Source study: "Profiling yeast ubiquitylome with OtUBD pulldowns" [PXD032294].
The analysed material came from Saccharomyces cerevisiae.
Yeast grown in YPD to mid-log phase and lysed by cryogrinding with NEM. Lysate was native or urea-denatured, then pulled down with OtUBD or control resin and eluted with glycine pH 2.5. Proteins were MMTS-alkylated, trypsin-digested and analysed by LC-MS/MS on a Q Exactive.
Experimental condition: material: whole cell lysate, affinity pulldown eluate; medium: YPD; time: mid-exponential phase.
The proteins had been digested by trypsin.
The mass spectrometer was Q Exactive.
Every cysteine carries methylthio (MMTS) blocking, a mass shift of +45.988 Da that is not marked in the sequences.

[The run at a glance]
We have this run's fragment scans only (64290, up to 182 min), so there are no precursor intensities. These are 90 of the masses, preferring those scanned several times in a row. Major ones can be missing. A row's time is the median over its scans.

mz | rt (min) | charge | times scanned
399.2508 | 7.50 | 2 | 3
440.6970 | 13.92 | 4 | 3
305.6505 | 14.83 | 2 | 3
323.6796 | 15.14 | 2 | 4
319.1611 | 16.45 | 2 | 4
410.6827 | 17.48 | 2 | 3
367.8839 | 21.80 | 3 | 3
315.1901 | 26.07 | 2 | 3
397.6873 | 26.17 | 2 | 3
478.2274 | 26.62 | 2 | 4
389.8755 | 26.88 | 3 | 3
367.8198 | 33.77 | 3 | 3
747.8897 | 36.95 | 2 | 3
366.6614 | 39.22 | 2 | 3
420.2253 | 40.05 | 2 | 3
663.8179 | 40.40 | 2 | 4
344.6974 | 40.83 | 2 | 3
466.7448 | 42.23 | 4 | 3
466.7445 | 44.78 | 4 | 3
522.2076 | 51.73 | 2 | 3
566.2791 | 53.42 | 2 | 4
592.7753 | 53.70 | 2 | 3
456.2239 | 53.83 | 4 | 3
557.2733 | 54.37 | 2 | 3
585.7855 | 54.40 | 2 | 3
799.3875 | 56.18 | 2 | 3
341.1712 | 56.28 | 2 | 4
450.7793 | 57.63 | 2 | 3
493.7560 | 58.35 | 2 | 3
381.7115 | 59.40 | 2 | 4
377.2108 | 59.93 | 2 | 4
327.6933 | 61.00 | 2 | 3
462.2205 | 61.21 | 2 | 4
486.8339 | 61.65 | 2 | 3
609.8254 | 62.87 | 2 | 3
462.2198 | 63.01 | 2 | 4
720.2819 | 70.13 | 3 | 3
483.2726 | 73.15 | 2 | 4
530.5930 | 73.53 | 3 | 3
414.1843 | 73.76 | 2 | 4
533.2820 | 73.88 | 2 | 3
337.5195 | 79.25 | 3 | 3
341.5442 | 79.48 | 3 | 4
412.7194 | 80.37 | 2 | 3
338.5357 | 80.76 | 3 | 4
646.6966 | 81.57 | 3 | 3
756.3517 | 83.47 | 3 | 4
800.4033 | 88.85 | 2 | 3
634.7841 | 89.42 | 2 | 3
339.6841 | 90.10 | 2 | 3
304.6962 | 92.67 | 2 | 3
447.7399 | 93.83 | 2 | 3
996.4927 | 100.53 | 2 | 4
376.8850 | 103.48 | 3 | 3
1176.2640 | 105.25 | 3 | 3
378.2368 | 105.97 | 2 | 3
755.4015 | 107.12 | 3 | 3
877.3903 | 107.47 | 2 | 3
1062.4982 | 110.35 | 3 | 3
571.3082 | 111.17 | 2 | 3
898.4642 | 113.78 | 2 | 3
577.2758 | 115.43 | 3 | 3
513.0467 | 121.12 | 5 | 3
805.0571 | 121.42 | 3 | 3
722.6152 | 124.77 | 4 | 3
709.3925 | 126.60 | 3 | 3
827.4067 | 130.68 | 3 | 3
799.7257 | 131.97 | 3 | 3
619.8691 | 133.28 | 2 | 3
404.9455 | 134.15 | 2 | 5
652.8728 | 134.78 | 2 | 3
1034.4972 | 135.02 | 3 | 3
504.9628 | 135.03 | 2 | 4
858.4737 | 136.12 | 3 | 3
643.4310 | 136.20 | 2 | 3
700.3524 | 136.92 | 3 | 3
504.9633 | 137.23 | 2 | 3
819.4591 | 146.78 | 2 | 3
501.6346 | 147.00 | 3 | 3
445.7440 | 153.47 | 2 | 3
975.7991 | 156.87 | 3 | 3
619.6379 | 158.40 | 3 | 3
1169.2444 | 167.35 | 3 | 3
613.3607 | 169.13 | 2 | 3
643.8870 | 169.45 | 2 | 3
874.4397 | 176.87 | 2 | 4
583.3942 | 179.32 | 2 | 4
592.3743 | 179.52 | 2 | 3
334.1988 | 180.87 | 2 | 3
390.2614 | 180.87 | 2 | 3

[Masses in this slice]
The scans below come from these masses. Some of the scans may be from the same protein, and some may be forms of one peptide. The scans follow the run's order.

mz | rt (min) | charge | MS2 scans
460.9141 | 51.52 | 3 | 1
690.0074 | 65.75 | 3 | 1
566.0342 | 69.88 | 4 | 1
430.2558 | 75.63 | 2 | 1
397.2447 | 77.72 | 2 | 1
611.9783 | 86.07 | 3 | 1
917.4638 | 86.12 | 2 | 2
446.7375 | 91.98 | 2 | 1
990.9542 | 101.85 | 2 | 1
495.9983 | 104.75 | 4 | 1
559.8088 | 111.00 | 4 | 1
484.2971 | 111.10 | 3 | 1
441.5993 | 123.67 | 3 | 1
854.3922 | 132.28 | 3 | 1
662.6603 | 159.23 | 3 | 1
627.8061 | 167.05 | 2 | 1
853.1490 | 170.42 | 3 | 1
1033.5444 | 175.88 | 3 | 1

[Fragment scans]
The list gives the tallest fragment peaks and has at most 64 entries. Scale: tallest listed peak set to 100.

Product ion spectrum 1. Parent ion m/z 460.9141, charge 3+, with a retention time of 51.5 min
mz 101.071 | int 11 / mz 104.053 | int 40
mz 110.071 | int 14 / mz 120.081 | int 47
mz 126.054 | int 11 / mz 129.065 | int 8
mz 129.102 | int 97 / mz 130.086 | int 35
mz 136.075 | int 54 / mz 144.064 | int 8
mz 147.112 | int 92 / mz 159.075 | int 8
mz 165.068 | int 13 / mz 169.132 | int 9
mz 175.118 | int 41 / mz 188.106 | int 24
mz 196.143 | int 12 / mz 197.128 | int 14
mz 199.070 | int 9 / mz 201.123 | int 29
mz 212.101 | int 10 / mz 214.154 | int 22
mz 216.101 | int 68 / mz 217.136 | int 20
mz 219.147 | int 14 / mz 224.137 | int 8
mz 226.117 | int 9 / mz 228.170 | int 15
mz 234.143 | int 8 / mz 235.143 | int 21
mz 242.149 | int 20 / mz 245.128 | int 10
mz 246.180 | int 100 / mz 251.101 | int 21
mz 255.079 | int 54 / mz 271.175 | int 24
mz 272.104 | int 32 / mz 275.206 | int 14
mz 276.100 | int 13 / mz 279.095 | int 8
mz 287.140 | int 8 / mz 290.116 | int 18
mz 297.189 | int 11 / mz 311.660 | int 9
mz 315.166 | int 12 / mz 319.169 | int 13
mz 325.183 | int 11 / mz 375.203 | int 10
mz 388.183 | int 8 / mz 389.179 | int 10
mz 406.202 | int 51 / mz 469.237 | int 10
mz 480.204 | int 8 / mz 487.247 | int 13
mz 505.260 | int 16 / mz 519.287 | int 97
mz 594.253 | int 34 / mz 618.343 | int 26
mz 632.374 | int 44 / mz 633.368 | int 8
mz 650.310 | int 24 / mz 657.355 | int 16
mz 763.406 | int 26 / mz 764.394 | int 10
Peptide: SGDKVYILDDKK (confidence 0.90)
Fragment annotation: [(129.102, "y1-H2O"), (130.086, "y1-NH3"), (136.075, "immonium Y"), (147.112, "y1"), (275.206, "y2"), (388.183, "b4"), (469.237, "b5-H2O"), (487.247, "b5"), (505.260, "y4"), (618.343, "y5"), (650.310, "b6"), (763.406, "b7")]

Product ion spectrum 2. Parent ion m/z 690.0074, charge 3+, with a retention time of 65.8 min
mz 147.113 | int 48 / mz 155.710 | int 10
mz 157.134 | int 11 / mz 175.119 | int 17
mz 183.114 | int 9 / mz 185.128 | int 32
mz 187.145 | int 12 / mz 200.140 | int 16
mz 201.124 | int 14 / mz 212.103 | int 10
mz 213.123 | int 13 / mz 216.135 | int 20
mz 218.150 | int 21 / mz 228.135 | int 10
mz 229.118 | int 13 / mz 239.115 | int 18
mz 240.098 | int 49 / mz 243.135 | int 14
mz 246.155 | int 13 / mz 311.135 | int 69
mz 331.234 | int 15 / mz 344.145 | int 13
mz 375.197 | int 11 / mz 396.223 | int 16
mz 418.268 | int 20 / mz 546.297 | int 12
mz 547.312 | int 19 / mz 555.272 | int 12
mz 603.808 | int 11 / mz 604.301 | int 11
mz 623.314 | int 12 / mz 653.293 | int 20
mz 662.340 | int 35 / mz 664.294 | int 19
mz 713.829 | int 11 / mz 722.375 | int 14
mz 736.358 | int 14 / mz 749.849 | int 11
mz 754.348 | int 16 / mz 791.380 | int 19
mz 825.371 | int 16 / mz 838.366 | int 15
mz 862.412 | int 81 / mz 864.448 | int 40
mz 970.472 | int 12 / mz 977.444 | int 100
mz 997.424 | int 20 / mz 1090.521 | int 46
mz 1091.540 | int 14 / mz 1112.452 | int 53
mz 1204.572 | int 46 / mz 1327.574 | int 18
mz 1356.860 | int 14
Peptide: KTVDEYKNLDAEDESLAK (confidence 0.99)
Fragment annotation: [(147.113, "y1"), (157.134, "LA-CO internal"), (185.128, "LA internal"), (200.140, "y2-H2O"), (201.124, "y2-NH3"), (213.123, "b2-NH3"), (218.150, "y2"), (228.135, "NL internal"), (229.118, "LD internal"), (331.234, "y3"), (344.145, "VDE internal"), (418.268, "y4"), (546.297, "b9^2"), (547.312, "y5"), (555.272, "b5-H2O"), (603.808, "b10^2"), (662.340, "y6"), (736.358, "b6"), (791.380, "y7"), (862.412, "y8"), (864.448, "b7"), (970.472, "y17^2"), (977.444, "y9"), (1090.521, "y10"), (1204.572, "y11")]

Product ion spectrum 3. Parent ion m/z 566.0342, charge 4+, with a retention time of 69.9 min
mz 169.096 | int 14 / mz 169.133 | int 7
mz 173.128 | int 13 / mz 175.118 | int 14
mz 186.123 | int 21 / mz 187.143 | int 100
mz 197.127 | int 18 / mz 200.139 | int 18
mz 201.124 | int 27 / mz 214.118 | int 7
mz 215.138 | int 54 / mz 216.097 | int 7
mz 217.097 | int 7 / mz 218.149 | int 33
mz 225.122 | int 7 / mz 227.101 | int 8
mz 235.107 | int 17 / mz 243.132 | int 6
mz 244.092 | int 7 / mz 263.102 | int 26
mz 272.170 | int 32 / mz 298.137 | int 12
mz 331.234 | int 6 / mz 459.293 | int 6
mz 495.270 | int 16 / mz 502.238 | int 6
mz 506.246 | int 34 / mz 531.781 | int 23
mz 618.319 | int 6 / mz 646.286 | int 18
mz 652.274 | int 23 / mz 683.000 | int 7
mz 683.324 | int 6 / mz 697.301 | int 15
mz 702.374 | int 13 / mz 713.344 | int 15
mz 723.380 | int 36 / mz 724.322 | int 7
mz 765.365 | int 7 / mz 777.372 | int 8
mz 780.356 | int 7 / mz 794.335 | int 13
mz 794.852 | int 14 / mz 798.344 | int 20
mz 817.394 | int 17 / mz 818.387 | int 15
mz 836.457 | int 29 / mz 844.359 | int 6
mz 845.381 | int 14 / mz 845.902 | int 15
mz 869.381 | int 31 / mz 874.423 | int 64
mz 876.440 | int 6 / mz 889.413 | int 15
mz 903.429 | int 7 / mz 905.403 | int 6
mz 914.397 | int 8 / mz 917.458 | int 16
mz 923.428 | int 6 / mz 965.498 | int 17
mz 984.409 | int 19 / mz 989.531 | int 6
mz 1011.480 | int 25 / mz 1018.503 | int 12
Peptide: LTIENHEVNSLHGDGGEQIAK (confidence 0.99)
Fragment annotation: [(187.143, "a2"), (197.127, "b2-H2O"), (200.139, "y2-H2O"), (201.124, "y2-NH3"), (215.138, "b2"), (218.149, "y2"), (244.092, "GGE internal"), (331.234, "y3"), (459.293, "y4"), (506.246, "y10^2"), (683.000, "y19^3"), (702.374, "y7"), (777.372, "y15^2"), (817.394, "y8"), (845.902, "y16^2"), (874.423, "y9"), (1011.480, "y10")]

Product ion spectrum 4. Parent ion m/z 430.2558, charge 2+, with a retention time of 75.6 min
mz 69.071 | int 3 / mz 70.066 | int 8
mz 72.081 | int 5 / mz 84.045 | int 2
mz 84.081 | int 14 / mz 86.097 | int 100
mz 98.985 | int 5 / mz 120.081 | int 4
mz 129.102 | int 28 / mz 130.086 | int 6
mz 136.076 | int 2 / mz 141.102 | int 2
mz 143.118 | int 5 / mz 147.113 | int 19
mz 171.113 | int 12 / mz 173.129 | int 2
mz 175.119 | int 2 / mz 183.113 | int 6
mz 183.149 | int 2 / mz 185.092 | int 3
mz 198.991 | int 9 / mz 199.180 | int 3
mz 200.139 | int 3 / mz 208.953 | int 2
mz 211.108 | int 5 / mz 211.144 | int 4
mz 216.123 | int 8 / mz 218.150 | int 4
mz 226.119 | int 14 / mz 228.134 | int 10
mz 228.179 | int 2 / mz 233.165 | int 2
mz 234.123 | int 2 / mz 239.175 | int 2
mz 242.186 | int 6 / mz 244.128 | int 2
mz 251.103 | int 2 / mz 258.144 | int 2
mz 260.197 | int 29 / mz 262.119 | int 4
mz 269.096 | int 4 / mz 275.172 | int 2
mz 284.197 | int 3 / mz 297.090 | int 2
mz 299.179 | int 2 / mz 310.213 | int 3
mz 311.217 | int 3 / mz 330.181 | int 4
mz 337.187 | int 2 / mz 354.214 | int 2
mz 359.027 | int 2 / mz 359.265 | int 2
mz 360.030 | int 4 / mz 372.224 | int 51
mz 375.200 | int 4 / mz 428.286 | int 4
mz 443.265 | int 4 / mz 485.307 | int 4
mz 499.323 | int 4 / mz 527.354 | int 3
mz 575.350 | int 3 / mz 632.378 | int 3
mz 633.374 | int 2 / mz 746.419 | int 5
Peptide: INFIPQK (confidence 0.99)
Fragment annotation: [(70.066, "immonium P"), (84.045, "immonium Q-NH3"), (84.081, "immonium K-NH3"), (86.097, "immonium L/I"), (120.081, "immonium F"), (129.102, "y1-H2O"), (130.086, "y1-NH3"), (147.113, "y1"), (183.149, "IP-CO internal"), (200.139, "a2"), (211.108, "b2-NH3"), (211.144, "IP internal"), (226.119, "PQ internal"), (228.134, "b2"), (234.123, "NF-CO internal"), (258.144, "y2-NH3"), (262.119, "NF internal"), (275.172, "y2"), (354.214, "y3-H2O"), (372.224, "y3"), (375.200, "b3"), (485.307, "y4"), (632.378, "y5"), (746.419, "y6")]

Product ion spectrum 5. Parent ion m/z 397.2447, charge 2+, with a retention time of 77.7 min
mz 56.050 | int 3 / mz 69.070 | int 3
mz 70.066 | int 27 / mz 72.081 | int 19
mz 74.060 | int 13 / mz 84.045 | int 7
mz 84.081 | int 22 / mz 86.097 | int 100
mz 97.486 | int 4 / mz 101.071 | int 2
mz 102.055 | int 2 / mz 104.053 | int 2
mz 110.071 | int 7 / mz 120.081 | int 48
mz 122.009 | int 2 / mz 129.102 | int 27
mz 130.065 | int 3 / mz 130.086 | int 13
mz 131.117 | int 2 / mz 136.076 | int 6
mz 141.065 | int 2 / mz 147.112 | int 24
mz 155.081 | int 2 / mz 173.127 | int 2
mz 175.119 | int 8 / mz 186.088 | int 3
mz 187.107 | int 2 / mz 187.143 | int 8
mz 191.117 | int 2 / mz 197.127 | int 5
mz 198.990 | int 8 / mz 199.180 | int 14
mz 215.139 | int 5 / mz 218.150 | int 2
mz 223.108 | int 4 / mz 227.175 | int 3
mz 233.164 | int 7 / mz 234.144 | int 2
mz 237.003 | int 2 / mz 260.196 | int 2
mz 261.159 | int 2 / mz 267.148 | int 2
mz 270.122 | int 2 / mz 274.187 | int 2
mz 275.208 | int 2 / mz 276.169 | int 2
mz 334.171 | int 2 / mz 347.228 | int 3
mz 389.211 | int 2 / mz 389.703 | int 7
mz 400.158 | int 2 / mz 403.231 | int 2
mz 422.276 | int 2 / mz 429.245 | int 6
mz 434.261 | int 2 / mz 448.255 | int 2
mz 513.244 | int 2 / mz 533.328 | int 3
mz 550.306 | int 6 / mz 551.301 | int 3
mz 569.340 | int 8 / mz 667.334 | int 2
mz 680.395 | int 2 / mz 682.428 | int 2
Peptide: IFVSLSK (confidence 0.99)
Fragment annotation: [(72.081, "immonium V"), (84.081, "immonium K-NH3"), (86.097, "immonium L/I"), (120.081, "immonium F"), (129.102, "y1-H2O"), (130.086, "y1-NH3"), (147.112, "y1"), (187.107, "VS internal"), (233.164, "a2"), (234.144, "y2"), (261.159, "b2"), (347.228, "y3"), (429.245, "b4-H2O"), (434.261, "y4"), (533.328, "y5"), (680.395, "y6")]

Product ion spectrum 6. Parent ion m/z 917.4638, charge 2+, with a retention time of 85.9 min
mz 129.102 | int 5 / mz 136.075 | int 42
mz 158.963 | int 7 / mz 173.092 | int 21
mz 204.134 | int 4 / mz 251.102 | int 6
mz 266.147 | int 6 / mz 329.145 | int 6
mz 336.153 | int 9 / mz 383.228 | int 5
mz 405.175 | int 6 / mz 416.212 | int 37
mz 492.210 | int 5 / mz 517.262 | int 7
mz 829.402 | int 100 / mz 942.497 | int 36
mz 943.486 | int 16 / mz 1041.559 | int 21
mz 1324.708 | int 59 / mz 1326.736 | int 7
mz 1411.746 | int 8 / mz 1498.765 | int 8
Peptide: TAYSSPSVVLPSQTPDGK (confidence 0.99)
Fragment annotation: [(129.102, "y1-H2O"), (136.075, "immonium Y"), (173.092, "b2"), (204.134, "y2"), (251.102, "YS internal"), (336.153, "b3"), (383.228, "PSVV internal"), (405.175, "b4-H2O"), (416.212, "y4"), (492.210, "b5-H2O"), (517.262, "y5"), (829.402, "y8"), (942.497, "y9"), (1041.559, "y10"), (1324.708, "y13"), (1411.746, "y14"), (1498.765, "y15")]

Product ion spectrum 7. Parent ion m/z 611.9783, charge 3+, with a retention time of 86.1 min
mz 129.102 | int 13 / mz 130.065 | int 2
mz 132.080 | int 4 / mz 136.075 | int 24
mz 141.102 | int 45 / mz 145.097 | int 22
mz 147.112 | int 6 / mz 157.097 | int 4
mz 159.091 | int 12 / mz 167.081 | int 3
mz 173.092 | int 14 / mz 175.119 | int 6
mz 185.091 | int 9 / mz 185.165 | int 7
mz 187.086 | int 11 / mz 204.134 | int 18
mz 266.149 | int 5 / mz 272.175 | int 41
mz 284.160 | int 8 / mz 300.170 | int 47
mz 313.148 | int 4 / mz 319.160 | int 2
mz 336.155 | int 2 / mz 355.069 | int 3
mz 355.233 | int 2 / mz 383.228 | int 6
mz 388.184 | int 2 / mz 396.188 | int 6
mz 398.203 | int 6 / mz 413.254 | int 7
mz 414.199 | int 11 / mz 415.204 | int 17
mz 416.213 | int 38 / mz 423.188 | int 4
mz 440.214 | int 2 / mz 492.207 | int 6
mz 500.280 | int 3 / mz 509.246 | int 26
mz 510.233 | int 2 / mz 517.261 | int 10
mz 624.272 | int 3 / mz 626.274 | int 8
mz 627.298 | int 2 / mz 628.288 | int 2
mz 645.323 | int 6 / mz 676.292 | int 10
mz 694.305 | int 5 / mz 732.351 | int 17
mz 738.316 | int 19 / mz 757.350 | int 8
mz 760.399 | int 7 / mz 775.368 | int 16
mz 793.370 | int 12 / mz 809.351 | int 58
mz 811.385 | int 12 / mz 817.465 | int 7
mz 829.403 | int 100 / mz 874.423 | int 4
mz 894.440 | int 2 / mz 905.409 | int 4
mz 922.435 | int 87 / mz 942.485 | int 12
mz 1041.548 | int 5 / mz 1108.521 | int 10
The same neutral mass as scan 6, in a different charge state and at about the same time. Shared peaks include scan 6's b2, b3, y2, y4, y5, y8, y9 and y10.
Peptide: TAYSSPSVVLPSQTPDGK (confidence 0.99)
Fragment annotation: [(129.102, "y1-H2O"), (136.075, "immonium Y"), (145.097, "a2"), (147.112, "y1"), (157.097, "SP-CO internal"), (167.081, "SP-H2O internal"), (173.092, "b2"), (185.091, "SP internal"), (204.134, "y2"), (266.149, "PSV-H2O internal"), (284.160, "PSV internal"), (313.148, "PSQ internal"), (319.160, "y3"), (336.155, "b3"), (383.228, "PSVV internal"), (398.203, "y4-H2O"), (414.199, "PSQT internal"), (415.204, "y8^2"), (416.213, "y4"), (423.188, "b4"), (492.207, "b5-H2O"), (517.261, "y5"), (626.274, "PSQTPD internal"), (628.288, "y6-NH3"), (645.323, "y6"), (676.292, "b7-H2O"), (694.305, "b7"), (732.351, "y7"), (793.370, "b8"), (811.385, "y8-H2O"), (829.403, "y8"), (874.423, "b9-H2O"), (942.485, "y9"), (1041.548, "y10")]

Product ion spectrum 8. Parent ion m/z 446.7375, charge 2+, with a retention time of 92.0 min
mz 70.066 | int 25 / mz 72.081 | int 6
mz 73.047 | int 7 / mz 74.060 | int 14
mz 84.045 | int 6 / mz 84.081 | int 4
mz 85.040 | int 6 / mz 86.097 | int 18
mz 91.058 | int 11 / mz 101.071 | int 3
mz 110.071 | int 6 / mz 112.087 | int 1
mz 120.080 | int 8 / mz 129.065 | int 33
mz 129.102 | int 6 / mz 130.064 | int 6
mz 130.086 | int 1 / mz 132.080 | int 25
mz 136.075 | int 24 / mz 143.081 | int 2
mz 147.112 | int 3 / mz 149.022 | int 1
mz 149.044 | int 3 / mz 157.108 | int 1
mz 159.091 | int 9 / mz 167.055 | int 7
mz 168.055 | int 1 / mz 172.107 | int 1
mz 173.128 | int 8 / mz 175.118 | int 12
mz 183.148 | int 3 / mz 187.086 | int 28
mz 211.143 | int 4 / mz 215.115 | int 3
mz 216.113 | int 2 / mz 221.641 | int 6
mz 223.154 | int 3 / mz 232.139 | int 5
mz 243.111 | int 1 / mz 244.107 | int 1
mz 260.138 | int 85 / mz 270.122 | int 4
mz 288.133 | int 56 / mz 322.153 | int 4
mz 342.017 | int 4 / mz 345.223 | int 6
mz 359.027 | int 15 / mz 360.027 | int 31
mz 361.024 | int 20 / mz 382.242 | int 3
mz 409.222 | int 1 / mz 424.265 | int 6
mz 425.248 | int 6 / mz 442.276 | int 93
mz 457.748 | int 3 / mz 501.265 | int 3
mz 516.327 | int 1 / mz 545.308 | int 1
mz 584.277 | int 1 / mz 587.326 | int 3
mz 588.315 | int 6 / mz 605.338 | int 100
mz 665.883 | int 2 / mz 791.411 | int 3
Peptide: TWYPLGR (confidence 0.99)
Fragment annotation: [(70.066, "immonium P"), (74.060, "a1"), (86.097, "immonium L/I"), (112.087, "immonium R-NH3"), (136.075, "immonium Y"), (157.108, "y1-H2O"), (159.091, "immonium W"), (175.118, "y1"), (183.148, "PL-CO internal"), (211.143, "PL internal"), (215.115, "y2-NH3"), (221.641, "y4^2"), (232.139, "y2"), (260.138, "a2"), (270.122, "b2-H2O"), (288.133, "b2"), (345.223, "y3"), (424.265, "y4-H2O"), (425.248, "y4-NH3"), (442.276, "y4"), (588.315, "y5-NH3"), (605.338, "y5"), (791.411, "y6")]

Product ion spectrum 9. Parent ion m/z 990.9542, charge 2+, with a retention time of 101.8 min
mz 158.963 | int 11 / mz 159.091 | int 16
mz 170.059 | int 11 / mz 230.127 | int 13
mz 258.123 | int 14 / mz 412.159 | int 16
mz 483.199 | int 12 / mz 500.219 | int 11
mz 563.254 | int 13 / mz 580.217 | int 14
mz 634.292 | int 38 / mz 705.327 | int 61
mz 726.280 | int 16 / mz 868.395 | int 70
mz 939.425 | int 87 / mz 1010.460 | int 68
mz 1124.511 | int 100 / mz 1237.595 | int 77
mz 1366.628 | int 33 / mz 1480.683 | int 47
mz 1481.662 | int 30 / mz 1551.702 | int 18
Peptide: WESPGGANDMTQFPSDLK via the M+1 peak (confidence 0.30); or anything else (confidence 0.70)
Fragment annotation: [(159.091, "immonium W"), (500.219, "b4"), (1366.628, "y12"), (1480.683, "y14")]

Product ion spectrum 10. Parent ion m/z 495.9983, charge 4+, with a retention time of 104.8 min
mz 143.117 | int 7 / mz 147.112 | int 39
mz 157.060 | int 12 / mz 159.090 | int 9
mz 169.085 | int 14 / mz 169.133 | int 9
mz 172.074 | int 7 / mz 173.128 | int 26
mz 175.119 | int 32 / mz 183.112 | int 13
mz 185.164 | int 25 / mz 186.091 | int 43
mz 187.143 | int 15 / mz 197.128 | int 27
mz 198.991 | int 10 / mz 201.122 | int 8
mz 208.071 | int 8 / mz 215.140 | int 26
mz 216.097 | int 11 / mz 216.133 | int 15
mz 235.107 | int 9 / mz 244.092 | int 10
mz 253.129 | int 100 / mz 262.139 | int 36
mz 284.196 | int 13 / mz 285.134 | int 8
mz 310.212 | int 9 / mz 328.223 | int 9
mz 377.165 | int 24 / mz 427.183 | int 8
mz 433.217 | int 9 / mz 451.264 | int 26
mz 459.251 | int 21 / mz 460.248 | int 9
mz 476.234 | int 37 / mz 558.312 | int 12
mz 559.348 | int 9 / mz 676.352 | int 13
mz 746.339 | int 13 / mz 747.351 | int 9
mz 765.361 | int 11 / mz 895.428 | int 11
Peptide: SKPFIDHVM[Oxidation]SFSIVDDK (confidence 0.90)
Fragment annotation: [(147.112, "y1"), (216.133, "b2"), (262.139, "y2"), (377.165, "y3"), (460.248, "b4"), (476.234, "y4"), (676.352, "y6")]

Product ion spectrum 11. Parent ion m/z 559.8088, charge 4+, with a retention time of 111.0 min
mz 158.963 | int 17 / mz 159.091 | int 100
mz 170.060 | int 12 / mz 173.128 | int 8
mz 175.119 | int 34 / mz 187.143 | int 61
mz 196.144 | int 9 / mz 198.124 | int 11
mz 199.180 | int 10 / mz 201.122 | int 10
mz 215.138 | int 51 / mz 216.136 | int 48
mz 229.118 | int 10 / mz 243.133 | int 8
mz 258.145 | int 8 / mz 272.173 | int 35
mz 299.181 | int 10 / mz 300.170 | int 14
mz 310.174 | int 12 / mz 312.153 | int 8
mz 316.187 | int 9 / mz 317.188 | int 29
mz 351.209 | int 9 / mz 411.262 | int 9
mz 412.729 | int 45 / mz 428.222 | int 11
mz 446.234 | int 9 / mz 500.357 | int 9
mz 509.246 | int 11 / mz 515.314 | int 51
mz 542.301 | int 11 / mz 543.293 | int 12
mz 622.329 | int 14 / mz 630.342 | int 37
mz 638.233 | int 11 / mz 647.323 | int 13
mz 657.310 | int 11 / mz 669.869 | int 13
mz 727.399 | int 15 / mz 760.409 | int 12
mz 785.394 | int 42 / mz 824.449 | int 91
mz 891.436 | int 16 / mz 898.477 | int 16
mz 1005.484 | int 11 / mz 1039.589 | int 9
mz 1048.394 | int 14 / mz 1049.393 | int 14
Peptide: KHQDLYLWLSKPPN[Deamidated]GPTIK (confidence 0.98)
Fragment annotation: [(159.091, "immonium W"), (173.128, "LS-CO internal"), (187.143, "TI-CO internal"), (198.124, "SK-H2O internal"), (201.122, "LS internal"), (215.138, "TI internal"), (216.136, "SK internal"), (229.118, "DL internal"), (272.173, "LW-CO internal"), (300.170, "LW internal"), (412.729, "y8^2"), (509.246, "b4"), (515.314, "y5"), (622.329, "b5"), (630.342, "y6"), (669.869, "y12^2"), (727.399, "y7"), (785.394, "b6"), (824.449, "y8"), (898.477, "b7"), (1039.589, "y10")]

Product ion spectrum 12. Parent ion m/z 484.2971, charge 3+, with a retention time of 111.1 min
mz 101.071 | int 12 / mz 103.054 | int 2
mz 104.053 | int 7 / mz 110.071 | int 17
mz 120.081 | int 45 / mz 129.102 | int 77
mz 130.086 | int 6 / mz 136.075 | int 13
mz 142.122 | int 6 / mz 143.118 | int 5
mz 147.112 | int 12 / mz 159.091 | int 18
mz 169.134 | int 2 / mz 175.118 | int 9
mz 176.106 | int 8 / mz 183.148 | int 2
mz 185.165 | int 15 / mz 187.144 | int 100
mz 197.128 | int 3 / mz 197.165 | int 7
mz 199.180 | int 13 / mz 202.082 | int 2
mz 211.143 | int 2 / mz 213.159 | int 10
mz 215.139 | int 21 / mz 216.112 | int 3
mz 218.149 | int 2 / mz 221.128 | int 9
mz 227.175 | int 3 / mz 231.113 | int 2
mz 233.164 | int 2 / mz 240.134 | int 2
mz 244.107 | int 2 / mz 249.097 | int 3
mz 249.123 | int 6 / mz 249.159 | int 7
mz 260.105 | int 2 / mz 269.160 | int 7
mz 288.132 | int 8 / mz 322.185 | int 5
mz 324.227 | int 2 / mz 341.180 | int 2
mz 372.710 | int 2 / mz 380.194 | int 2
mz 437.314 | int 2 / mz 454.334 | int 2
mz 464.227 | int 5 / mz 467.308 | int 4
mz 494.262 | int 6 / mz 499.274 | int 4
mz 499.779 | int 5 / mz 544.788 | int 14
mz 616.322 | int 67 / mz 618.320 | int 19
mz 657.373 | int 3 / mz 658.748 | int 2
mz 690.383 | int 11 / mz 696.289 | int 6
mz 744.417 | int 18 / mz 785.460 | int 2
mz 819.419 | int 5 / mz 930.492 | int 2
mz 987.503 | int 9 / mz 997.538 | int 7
Peptide: KIVIPDKFIQHI (confidence 0.90)
Fragment annotation: [(101.071, "immonium Q"), (110.071, "immonium H"), (120.081, "immonium F"), (269.160, "y2"), (324.227, "b3-NH3"), (380.194, "y3-NH3"), (437.314, "b4-NH3"), (454.334, "b4"), (499.274, "y8^2"), (499.779, "y8^2+i"), (657.373, "y5"), (785.460, "y6"), (997.538, "y8")]

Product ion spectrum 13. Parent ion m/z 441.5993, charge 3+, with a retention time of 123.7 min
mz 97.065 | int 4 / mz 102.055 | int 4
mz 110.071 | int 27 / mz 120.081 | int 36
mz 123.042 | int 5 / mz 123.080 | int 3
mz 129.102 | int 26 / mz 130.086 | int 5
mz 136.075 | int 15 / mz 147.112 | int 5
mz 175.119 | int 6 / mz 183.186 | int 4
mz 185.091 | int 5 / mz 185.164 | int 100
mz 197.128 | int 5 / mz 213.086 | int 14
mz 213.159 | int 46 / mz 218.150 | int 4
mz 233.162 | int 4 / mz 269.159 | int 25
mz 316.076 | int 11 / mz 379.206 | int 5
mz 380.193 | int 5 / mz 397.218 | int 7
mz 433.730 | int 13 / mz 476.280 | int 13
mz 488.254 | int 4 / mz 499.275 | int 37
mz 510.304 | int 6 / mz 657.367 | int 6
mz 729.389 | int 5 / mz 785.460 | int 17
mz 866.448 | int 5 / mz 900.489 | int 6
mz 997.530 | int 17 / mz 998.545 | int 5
Against scan 12, the neutral mass is about 128.09 Da lighter. The peaks in common include that scan's y2, y5, y6, y8 and y8^2.
Peptide: IVIPDKFIQHI (confidence 0.99)
Fragment annotation: [(110.071, "immonium H"), (120.081, "immonium F"), (185.091, "PD-CO internal"), (185.164, "a2"), (213.086, "PD internal"), (213.159, "b2"), (269.159, "y2"), (379.206, "y3-H2O"), (380.193, "y3-NH3"), (397.218, "y3"), (499.275, "y8^2"), (510.304, "y4"), (657.367, "y5"), (729.389, "PDKFIQ internal"), (785.460, "y6"), (900.489, "y7"), (997.530, "y8")]

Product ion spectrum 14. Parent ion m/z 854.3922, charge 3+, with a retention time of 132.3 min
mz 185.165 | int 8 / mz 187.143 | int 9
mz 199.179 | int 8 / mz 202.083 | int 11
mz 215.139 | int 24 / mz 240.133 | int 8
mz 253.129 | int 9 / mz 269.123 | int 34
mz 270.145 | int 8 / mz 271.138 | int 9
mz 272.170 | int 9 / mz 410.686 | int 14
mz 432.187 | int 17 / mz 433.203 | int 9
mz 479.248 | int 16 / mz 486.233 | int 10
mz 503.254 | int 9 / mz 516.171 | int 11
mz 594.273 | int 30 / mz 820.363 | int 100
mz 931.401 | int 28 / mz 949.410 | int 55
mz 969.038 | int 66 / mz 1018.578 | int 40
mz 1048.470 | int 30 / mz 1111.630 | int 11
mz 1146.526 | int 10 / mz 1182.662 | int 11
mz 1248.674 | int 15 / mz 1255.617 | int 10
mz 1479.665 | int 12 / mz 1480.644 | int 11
Peptide: STVSNEFGFIPGNYVEPEN[Deamidated]GSTSK (confidence 0.90)
Fragment annotation: [(202.083, "SN internal"), (269.123, "PGN internal"), (270.145, "b3-H2O"), (410.686, "y8^2"), (432.187, "PGNY internal"), (479.248, "y5"), (594.273, "y6"), (820.363, "y8"), (931.401, "y9-H2O"), (949.410, "y9"), (1048.470, "y10"), (1479.665, "y14")]

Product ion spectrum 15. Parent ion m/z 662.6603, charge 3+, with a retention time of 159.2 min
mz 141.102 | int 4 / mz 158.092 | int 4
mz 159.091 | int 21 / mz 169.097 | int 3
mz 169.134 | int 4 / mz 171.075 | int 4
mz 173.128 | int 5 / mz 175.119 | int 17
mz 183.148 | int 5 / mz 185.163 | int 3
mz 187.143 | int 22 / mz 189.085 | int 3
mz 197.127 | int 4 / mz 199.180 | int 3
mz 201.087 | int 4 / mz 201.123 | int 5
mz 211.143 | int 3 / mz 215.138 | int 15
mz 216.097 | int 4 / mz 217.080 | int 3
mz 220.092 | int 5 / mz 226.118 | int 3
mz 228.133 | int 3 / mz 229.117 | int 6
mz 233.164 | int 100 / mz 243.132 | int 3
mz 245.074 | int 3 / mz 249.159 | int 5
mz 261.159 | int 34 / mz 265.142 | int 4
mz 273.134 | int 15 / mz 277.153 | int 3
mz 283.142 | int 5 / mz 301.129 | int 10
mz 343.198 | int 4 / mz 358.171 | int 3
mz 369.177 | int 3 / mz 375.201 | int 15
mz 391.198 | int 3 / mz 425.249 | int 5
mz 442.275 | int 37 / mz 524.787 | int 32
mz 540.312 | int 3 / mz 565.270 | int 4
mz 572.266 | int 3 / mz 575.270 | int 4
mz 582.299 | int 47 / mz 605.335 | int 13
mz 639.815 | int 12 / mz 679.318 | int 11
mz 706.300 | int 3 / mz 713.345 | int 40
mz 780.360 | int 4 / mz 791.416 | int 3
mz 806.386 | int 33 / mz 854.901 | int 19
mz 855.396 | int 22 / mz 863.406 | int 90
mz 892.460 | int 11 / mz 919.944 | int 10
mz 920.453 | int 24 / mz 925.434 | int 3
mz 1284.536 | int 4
Compared with scan 8, this peptide measures about 1093.50 Da heavier. Shared peaks include scan 8's y1, y4, y5 and y6.
Peptide: FLNWFDDRTWYPLGR (confidence 0.99)
Fragment annotation: [(158.092, "y1-NH3"), (159.091, "immonium W"), (175.119, "y1"), (183.148, "PL-CO internal"), (211.143, "PL internal"), (228.133, "LN internal"), (233.164, "a2"), (261.159, "b2"), (273.134, "NW-CO internal"), (301.129, "NW internal"), (358.171, "b3-NH3"), (375.201, "b3"), (425.249, "y4-NH3"), (442.275, "y4"), (524.787, "y8^2"), (582.299, "y9^2"), (605.335, "y5"), (639.815, "y10^2"), (713.345, "y11^2"), (791.416, "y6"), (806.386, "y12^2"), (854.901, "y13-NH3^2"), (855.396, "y13-NH3^2+i"), (863.406, "y13^2"), (892.460, "y7"), (919.944, "y14^2")]

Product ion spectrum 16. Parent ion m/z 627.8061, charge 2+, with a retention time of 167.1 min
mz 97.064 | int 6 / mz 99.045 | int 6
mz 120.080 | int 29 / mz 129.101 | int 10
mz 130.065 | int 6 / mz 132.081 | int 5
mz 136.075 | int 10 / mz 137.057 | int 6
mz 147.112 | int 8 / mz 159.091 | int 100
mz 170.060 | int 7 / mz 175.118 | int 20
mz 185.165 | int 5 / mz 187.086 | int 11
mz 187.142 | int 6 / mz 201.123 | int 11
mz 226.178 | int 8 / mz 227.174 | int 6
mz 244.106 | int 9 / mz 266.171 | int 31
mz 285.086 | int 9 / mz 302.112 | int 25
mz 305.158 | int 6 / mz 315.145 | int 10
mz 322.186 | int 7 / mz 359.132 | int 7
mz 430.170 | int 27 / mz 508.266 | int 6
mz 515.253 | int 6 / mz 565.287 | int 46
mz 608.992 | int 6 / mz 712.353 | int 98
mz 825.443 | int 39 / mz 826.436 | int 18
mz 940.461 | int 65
Peptide: AGWDIFGWFR (confidence 0.99)
Fragment annotation: [(120.080, "immonium F"), (159.091, "immonium W"), (175.118, "y1"), (244.106, "GW internal"), (302.112, "WD internal"), (305.158, "y2-NH3"), (315.145, "b3"), (322.186, "y2"), (359.132, "GWD internal"), (430.170, "b4"), (508.266, "y3"), (565.287, "y4"), (712.353, "y5"), (825.443, "y6"), (940.461, "y7")]

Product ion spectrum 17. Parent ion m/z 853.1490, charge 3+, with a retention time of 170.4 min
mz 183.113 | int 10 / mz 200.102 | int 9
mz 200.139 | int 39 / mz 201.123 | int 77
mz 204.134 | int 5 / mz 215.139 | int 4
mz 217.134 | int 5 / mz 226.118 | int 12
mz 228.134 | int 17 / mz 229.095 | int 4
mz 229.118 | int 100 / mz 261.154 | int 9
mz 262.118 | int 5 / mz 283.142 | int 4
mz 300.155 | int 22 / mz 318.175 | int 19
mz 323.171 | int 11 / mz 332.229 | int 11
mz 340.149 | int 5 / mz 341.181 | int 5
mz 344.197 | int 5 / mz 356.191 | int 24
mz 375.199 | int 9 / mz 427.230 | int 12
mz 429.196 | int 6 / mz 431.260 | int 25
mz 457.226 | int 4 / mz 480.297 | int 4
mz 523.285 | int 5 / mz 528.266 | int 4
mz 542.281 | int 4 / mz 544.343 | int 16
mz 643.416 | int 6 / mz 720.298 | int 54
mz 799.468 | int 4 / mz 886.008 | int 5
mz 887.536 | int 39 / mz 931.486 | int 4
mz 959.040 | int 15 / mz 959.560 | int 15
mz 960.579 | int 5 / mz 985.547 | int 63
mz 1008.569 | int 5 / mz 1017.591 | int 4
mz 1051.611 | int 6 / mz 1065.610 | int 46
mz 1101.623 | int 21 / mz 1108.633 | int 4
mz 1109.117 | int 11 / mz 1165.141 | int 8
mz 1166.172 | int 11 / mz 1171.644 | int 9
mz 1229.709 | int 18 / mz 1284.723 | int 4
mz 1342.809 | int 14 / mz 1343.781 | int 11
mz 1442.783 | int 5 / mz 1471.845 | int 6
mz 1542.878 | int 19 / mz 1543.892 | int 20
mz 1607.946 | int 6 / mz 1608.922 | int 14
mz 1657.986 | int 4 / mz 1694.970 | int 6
Peptide: VELDALFNIAELKDVPFVILGNK (confidence 0.99)
Fragment annotation: [(200.139, "NI-CO internal"), (201.123, "a2"), (228.134, "NI internal"), (229.118, "b2"), (261.154, "y2"), (262.118, "FN internal"), (300.155, "LDA internal"), (318.175, "y3"), (344.197, "VPF internal"), (375.199, "LFN internal"), (429.196, "ELDA internal"), (431.260, "y4"), (457.226, "b4"), (528.266, "b5"), (544.343, "y5"), (643.416, "y6"), (887.536, "y8"), (959.040, "y17^2"), (1101.623, "y10"), (1165.141, "y21^2"), (1229.709, "y11"), (1342.809, "y12"), (1471.845, "y13"), (1542.878, "y14"), (1543.892, "y14+i")]

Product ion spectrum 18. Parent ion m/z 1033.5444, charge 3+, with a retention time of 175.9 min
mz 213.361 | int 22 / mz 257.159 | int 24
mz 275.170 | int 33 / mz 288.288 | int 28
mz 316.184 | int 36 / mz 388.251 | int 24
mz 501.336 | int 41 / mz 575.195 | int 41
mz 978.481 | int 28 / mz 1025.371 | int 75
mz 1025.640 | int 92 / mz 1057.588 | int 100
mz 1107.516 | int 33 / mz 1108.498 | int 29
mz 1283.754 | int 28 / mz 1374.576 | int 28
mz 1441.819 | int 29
Peptide: SQDDEIGDGTTGVVVLASALLDQALELIQK (confidence 0.90)
Fragment annotation: [(257.159, "y2-H2O"), (275.170, "y2"), (388.251, "y3"), (501.336, "y4"), (575.195, "b5"), (1057.588, "y9"), (1283.754, "y11"), (1374.576, "b14"), (1441.819, "y13")]

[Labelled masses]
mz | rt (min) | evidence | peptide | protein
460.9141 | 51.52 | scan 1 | SGDKVYILDDKK | SLA1
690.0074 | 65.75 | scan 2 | KTVDEYKNLDAEDESLAK | RDI1
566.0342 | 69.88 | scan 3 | LTIENHEVNSLHGDGGEQIAK | HRD1
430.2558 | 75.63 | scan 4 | INFIPQK | SLA1
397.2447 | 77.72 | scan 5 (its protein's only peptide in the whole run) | IFVSLSK | YMR262W (rests on one peptide)
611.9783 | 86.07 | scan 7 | TAYSSPSVVLPSQTPDGK | STT3
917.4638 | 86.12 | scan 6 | TAYSSPSVVLPSQTPDGK | STT3
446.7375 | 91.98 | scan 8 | TWYPLGR | STT3
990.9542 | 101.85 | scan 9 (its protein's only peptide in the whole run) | WESPGGANDMTQFPSDLK via the M+1 peak (only a guess) | PTP1, if the peptide is right (rests on one peptide)
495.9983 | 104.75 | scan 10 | SKPFIDHVM[Oxidation]SFSIVDDK | BRX1
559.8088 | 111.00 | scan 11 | KHQDLYLWLSKPPN[Deamidated]GPTIK | BRX1
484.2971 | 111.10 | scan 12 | KIVIPDKFIQHI | HRD1
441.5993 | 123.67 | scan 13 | IVIPDKFIQHI | HRD1
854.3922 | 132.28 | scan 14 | STVSNEFGFIPGNYVEPEN[Deamidated]GSTSK | SLA1
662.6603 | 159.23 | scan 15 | FLNWFDDRTWYPLGR | STT3
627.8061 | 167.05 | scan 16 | AGWDIFGWFR | SAR1
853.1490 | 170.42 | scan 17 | VELDALFNIAELKDVPFVILGNK | SAR1
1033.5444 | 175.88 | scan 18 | SQDDEIGDGTTGVVVLASALLDQALELIQK | CCT5

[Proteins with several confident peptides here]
- Scans 1, 4 and 14: 3 peptides of Actin cytoskeleton-regulatory complex protein SLA1 (SLA1, P32790). These scans cover residues 113-136, 278-284 and 376-387 of its 1244 residues.
- Scans 3, 12 and 13: 3 peptides of ERAD-associated E3 ubiquitin-protein ligase HRD1 (HRD1, Q08109). These scans cover residues 519-551 of its 551 residues.
- Scans 6, 7, 8 and 15: 3 peptides of Dolichyl-diphosphooligosaccharide--protein glycosyltransferase subunit STT3 (STT3, P39007). These scans cover residues 66-80 and 472-489 of its 718 residues.
- Scans 10 and 11: 2 peptides of Ribosome biogenesis protein BRX1 (BRX1, Q08235). These scans cover residues 93-111 and 169-185 of its 291 residues.
- Scans 16 and 17: 2 peptides of Small COPII coat GTPase SAR1 (SAR1, P20606). These scans cover residues 2-11 and 111-133 of its 190 residues.